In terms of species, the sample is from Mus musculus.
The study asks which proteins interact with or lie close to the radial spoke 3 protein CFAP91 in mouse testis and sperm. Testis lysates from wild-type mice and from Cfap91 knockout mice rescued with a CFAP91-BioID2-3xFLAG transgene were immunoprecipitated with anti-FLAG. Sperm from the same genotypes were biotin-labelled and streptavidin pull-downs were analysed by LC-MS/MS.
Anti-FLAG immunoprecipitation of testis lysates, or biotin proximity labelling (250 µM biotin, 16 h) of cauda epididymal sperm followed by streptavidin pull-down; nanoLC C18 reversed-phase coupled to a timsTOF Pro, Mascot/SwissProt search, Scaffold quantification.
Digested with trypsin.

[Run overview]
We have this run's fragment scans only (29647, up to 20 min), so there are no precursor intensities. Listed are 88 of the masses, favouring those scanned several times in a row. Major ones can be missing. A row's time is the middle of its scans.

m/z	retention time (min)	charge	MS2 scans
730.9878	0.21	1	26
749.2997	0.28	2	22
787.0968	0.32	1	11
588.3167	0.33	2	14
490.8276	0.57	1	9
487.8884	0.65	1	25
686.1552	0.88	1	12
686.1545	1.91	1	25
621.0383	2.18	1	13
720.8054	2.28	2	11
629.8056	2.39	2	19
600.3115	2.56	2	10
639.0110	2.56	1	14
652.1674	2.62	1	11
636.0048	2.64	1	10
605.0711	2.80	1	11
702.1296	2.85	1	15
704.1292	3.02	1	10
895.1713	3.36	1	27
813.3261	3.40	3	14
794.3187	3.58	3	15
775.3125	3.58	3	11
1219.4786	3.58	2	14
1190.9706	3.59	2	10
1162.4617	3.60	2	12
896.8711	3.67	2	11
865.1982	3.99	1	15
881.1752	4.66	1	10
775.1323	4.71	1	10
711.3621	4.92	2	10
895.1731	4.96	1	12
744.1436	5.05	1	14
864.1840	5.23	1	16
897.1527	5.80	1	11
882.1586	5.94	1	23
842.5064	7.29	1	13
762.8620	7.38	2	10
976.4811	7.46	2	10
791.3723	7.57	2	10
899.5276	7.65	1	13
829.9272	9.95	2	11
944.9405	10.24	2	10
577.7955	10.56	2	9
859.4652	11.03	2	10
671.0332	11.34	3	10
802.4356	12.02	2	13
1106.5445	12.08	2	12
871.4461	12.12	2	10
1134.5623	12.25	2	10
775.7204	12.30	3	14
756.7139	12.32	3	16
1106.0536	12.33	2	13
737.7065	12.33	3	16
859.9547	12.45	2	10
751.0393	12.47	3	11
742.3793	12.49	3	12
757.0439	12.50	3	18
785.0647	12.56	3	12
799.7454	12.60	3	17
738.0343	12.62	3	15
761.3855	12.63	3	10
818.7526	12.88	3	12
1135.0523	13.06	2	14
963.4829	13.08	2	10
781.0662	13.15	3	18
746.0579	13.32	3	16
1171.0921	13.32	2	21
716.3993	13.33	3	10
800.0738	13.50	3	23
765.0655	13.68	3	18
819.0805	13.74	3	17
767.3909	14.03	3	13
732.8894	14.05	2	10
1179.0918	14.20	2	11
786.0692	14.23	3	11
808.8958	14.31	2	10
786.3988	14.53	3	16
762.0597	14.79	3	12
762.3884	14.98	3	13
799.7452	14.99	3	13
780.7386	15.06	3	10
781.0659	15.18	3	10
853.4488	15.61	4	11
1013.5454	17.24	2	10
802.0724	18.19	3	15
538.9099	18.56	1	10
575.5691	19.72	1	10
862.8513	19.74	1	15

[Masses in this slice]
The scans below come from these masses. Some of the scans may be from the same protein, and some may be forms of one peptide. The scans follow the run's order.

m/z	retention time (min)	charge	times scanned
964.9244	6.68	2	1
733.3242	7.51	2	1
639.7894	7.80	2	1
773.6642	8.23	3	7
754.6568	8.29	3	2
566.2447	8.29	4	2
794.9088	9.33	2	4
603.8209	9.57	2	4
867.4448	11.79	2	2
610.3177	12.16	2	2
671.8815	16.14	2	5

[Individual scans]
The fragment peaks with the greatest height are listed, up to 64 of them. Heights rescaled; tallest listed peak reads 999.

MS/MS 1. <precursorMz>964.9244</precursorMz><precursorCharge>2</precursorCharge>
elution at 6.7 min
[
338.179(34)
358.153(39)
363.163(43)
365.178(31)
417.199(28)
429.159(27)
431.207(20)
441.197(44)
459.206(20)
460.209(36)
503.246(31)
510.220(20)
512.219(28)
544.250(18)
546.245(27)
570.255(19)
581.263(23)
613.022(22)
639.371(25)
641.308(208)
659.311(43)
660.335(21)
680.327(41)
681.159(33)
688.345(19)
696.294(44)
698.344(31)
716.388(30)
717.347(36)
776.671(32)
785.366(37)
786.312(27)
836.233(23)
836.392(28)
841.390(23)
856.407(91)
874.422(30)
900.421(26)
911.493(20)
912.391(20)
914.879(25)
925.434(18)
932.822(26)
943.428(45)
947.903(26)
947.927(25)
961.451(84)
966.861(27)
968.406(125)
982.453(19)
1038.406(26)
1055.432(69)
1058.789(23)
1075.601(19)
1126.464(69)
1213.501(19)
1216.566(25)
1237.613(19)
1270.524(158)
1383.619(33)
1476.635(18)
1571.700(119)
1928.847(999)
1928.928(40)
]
Peak labels: 338.179 -> y2; 581.263 -> y4; 696.294 -> y5; 968.406 -> y8; 1055.432 -> y9; 1126.464 -> y10; 1213.501 -> y11; 1270.524 -> y12; 1383.619 -> y13; 1571.700 -> y15; 900.421 -> y17++; 459.206 -> b4; 546.245 -> b5; 874.422 -> b9; 961.451 -> b10; 1476.635 -> b15; 1038.406 -> y9-NH3; 441.197 -> b4-H2O; 641.308 -> b6-H2O; 698.344 -> b7-H2O; 785.366 -> b8-H2O; 856.407 -> b9-H2O; 943.428 -> b10-H2O; 1928.847 -> precursor; 417.199 -> int EVTS
Candidate sequences: {"EEVTSLGSASGSQDQDYR": 0.99}
Source protein: IQ motif and ubiquitin-like domain-containing protein (Iqub, Q8CDK3)

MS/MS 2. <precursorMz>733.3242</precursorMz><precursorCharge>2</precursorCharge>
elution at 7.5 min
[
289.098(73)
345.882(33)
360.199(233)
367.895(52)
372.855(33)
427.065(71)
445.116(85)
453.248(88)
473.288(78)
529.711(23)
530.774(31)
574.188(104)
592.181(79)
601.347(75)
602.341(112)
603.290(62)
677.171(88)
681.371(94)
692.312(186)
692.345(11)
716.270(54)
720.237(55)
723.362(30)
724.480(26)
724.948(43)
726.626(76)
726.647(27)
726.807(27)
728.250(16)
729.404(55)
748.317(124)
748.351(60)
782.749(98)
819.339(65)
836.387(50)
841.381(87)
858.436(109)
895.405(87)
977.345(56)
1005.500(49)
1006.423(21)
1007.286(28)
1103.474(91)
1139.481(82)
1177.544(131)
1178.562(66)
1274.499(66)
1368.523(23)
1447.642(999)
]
Peak labels: 360.199 -> y3; 473.288 -> y4; 601.347 -> y5; 729.404 -> y6; 858.436 -> y7; 1005.500 -> y8; 1177.544 -> y10; 289.098 -> b2; 720.237 -> b6-NH3; 1274.499 -> b11-NH3
Candidate sequences: {"QC[+57.0215]GDFEQQLANR": 0.99}
Source protein: Conserved oligomeric Golgi complex subunit 7 (Cog7, Q3UM29)

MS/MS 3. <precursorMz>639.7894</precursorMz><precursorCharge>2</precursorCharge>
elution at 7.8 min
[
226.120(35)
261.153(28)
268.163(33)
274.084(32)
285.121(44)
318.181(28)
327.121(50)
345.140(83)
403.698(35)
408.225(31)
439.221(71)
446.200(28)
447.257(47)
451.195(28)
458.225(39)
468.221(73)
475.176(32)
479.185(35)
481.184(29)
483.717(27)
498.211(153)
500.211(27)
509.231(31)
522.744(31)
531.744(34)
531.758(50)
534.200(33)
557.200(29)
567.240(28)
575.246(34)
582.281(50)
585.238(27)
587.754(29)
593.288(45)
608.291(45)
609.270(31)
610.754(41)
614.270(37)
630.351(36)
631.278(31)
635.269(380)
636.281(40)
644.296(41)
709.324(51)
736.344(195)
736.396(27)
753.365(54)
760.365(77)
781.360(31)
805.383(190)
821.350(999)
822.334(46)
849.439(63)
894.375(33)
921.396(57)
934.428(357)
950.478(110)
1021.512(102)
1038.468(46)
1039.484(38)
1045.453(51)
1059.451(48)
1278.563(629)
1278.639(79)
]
Peak labels: 498.211 -> y3; 635.269 -> y4; 821.350 -> y5; 934.428 -> y6; 531.744 -> y7++; 582.281 -> y8++; 345.140 -> b3; 458.225 -> b4; 644.296 -> b5; 781.360 -> b6; 481.184 -> y3-NH3; 1045.453 -> y7-NH3; 753.365 -> a6; 631.278 -> precursor-NH3++; 1278.563 -> precursor
Candidate sequences: {"DTQIWHYC[+57.0215]R": 0.99}
Source protein: Beta-gamma crystallin domain containing 3 (Crybg3, A0A338P6N4)

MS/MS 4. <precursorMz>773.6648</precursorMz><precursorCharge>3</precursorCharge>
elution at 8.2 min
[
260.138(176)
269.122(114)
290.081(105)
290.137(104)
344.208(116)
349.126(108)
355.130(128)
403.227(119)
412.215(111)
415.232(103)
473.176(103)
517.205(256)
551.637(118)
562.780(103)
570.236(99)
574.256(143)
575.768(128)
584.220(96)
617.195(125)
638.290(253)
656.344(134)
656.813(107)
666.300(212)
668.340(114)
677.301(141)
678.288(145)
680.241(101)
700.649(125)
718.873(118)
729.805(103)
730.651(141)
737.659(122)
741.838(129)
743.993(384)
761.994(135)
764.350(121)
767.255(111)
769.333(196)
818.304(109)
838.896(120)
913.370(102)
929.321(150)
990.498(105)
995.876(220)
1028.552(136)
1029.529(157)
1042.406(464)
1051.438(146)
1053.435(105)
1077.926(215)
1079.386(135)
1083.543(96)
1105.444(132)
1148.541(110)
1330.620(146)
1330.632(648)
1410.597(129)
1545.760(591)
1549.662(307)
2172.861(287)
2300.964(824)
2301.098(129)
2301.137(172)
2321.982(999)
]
Peak labels: 344.208 -> y6++; 1148.541 -> y10; 677.301 -> y17+++; 730.651 -> y18+++; 290.081 -> b2; 929.321 -> b7; 1042.406 -> b8; 1051.438 -> b17++; 2172.861 -> b18; 1077.926 -> b18-H2O++
Candidate sequences: {"EC[+57.0215]C[+57.0215]H[+57.0215]GDLLEC[+57.0215]ADDRAELAK": 0.25, "EC[+57.0215]C[+57.0215]HGD[+57.0215]LLEC[+57.0215]ADDRAELAK": 0.10}
Source protein: Albumin (Alb, P07724), if the peptide is right

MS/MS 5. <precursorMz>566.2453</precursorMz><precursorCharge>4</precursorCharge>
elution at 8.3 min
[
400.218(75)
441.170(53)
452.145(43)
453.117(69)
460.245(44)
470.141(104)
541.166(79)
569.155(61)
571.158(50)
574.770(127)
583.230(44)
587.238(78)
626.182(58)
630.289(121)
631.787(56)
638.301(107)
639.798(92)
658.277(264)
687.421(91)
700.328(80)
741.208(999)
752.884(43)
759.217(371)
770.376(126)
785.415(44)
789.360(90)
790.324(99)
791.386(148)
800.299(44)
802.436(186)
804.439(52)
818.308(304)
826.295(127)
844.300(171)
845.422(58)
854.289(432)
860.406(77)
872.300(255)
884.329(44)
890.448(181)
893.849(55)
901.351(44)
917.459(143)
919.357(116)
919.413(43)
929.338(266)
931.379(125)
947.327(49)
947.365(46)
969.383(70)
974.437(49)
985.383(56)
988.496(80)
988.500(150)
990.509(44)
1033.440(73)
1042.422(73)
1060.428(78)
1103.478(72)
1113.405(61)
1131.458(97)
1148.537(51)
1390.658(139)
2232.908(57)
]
Peak labels: 802.436 -> y7; 917.459 -> y8; 988.500 -> y9; 1148.537 -> y10; 574.770 -> y10++; 1390.658 -> y12; 759.217 -> b6; 872.300 -> b7; 985.383 -> b8; 785.415 -> y7-NH3; 630.289 -> y11-H2O++; 569.155 -> b4-H2O; 626.182 -> b5-H2O; 741.208 -> b6-H2O; 854.289 -> b7-H2O; 844.300 -> a7; 470.141 -> int C[+57.0215]HGD
Candidate sequences: {"EC[+57.0215]C[+57.0215]HGDLLEC[+57.0215]ADDRAELAK": 0.90}
Source protein: Albumin (Alb, P07724)

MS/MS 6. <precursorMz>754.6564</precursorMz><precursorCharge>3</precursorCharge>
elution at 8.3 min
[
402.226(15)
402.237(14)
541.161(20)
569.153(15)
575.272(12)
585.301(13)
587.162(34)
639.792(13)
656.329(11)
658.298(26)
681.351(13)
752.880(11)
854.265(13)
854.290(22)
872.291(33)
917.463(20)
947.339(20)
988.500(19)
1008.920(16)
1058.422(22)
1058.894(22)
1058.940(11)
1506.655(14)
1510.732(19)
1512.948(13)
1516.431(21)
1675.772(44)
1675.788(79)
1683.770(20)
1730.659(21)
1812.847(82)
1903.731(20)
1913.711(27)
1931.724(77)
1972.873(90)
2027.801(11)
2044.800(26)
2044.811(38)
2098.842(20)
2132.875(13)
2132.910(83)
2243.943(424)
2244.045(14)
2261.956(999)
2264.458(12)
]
The same neutral mass as scan 5, at another charge and at about the same time. Shared peaks include scan 5's b7, y8 and y9.
Peak labels: 917.463 -> y8; 988.500 -> y9; 1675.788 -> y15; 1812.847 -> y16; 1972.873 -> y17; 658.298 -> y17+++; 2132.910 -> y18; 587.162 -> b4; 872.291 -> b7; 1931.724 -> b16; 2044.811 -> b17; 1058.422 -> b18++; 569.153 -> b4-H2O; 854.290 -> b7-H2O; 1913.711 -> b16-H2O; 2027.801 -> b17-NH3; 1903.731 -> a16; 2261.956 -> precursor
Candidate sequences: {"EC[+57.0215]C[+57.0215]HGDLLEC[+57.0215]ADDRAELAK": 0.99}
Source protein: Albumin (Alb, P07724)

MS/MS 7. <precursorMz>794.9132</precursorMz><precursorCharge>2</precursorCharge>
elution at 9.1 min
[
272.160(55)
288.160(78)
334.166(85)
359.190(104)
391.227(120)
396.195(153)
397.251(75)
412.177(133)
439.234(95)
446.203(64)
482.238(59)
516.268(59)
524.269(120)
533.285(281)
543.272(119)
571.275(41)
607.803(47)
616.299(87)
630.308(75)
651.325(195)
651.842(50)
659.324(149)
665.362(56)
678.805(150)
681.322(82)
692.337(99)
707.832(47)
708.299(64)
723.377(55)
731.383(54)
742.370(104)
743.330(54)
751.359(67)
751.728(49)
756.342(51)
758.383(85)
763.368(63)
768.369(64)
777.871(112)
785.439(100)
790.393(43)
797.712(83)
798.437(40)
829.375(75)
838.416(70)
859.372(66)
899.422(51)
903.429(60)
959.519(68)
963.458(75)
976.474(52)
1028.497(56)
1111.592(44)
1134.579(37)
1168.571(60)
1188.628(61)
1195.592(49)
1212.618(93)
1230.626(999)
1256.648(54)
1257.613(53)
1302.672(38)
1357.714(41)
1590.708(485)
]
Peak labels: 533.285 -> y5; 959.519 -> y9; 1230.626 -> y12; 288.160 -> b3; 359.190 -> b4; 543.272 -> b6; 630.308 -> b7; 1256.648 -> b13; 516.268 -> y5-NH3; 1212.618 -> y12-H2O; 272.160 -> int SIA
Candidate sequences: {"SSIAPSSGQLQSIADK": 0.90}
Source protein: Kinesin-like protein KIF27 (Kif27, Q7M6Z4)

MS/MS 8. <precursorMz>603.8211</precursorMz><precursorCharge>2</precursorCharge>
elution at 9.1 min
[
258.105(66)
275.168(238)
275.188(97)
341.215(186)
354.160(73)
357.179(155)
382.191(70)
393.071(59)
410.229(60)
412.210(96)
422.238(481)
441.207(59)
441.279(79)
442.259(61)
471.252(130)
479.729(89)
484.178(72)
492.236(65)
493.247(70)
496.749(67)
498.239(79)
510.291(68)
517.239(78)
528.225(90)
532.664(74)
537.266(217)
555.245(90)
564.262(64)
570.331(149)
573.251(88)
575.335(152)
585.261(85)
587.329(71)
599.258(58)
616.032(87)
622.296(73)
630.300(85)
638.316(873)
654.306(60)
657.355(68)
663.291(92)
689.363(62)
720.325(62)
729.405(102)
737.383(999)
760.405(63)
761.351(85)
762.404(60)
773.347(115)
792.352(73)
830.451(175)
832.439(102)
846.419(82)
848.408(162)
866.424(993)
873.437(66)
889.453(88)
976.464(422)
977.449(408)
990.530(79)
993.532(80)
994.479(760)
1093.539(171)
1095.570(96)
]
Peak labels: none made
Candidate sequences: no peptide assigned

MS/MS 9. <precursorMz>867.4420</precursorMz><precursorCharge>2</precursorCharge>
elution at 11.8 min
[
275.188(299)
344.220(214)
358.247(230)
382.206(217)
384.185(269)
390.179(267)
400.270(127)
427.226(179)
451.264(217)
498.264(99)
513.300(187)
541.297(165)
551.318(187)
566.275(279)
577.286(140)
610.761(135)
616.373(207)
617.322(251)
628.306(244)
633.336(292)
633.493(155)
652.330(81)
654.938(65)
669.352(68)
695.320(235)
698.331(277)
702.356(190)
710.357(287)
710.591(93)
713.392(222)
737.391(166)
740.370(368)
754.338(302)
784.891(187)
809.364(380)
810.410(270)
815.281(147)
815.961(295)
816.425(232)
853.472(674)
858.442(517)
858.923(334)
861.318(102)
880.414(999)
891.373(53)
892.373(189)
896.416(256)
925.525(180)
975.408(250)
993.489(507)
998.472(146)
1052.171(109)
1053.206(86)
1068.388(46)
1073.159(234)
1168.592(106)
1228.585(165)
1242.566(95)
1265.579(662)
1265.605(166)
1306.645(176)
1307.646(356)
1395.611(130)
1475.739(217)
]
Peak labels: none made
Candidate sequences: no peptide assigned
Some peaks fit a peptide that may have been co-isolated: IEAINQAIANEYEVR (2+, m/z 866.94): 541.297 -> b5; 669.352 -> b6; 853.472 -> b8; 880.414 -> y7; 1306.645 -> y11

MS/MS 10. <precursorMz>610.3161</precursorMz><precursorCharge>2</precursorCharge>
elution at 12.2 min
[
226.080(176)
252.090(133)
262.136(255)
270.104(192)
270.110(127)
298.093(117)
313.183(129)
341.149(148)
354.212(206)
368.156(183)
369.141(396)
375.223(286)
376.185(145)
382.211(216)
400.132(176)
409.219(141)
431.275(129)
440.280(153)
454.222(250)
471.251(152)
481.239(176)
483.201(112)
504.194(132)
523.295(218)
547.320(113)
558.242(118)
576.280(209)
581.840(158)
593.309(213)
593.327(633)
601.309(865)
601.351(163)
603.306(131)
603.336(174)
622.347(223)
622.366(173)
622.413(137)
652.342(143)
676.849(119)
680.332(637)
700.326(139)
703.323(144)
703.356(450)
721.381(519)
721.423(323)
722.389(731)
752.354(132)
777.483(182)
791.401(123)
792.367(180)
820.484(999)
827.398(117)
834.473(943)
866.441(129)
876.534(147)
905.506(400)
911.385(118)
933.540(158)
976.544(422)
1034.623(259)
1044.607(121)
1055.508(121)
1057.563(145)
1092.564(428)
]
Peak labels: 262.136 -> y2; 375.223 -> y3; 593.327 -> y5; 721.381 -> y6; 834.473 -> y7; 905.506 -> y8; 976.544 -> y9; 226.080 -> b2-H2O; 368.156 -> b4-H2O; 369.141 -> b4-NH3; 481.239 -> b5-H2O; 680.332 -> b7-H2O; 827.398 -> b8-H2O; 1055.508 -> b10-H2O; 601.309 -> precursor-H2O++; 376.185 -> int FLD
Candidate sequences: {"QDAAIQAFLDK": 0.99}
Source protein: IQ motif and ubiquitin-like domain-containing protein (Iqub, Q8CDK3)

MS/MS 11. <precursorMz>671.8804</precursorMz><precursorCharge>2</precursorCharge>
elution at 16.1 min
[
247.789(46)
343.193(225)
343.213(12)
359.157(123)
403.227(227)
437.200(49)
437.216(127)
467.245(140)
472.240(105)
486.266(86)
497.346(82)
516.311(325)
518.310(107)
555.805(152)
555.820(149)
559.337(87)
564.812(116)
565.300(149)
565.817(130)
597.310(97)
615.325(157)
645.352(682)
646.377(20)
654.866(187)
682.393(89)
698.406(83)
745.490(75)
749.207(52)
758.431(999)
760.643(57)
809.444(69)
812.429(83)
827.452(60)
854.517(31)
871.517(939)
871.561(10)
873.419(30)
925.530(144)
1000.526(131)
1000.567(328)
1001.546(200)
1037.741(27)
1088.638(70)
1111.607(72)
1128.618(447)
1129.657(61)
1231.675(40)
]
Peak labels: 403.227 -> y3; 516.311 -> y4; 645.352 -> y5; 758.431 -> y6; 871.517 -> y7; 1000.567 -> y8; 1128.618 -> y9; 564.812 -> y9++; 615.325 -> y10++; 343.193 -> b3; 472.240 -> b4; 698.406 -> b6; 827.452 -> b7; 1111.607 -> y9-NH3; 555.805 -> y9-H2O++; 809.444 -> b7-H2O
Candidate sequences: {"LTQEILELIDR": 0.99}
Source protein: IQ motif and ubiquitin-like domain-containing protein (Iqub, Q8CDK3)

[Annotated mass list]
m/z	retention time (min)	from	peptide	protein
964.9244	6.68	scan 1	EEVTSLGSASGSQDQDYR	Iqub
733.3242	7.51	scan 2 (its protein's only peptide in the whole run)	QC[+57.0215]GDFEQQLANR	Cog7 (rests on one peptide)
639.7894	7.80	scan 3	DTQIWHYC[+57.0215]R	Crybg3
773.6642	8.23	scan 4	EC[+57.0215]C[+57.0215]H[+57.0215]GDLLEC[+57.0215]ADDRAELAK (only a guess)	Alb, if the peptide is right
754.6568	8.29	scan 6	EC[+57.0215]C[+57.0215]HGDLLEC[+57.0215]ADDRAELAK	Alb
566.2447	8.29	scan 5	EC[+57.0215]C[+57.0215]HGDLLEC[+57.0215]ADDRAELAK	Alb
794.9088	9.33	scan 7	SSIAPSSGQLQSIADK	Kif27
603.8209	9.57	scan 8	unassigned	-
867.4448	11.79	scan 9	unassigned	-
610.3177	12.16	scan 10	QDAAIQAFLDK	Iqub
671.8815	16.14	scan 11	LTQEILELIDR	Iqub

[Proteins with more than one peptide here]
- Scans 1, 10 and 11: 3 peptides of IQ motif and ubiquitin-like domain-containing protein (Iqub, Q8CDK3). These scans cover residues 76-93, 456-466 and 529-539 of its 788 residues.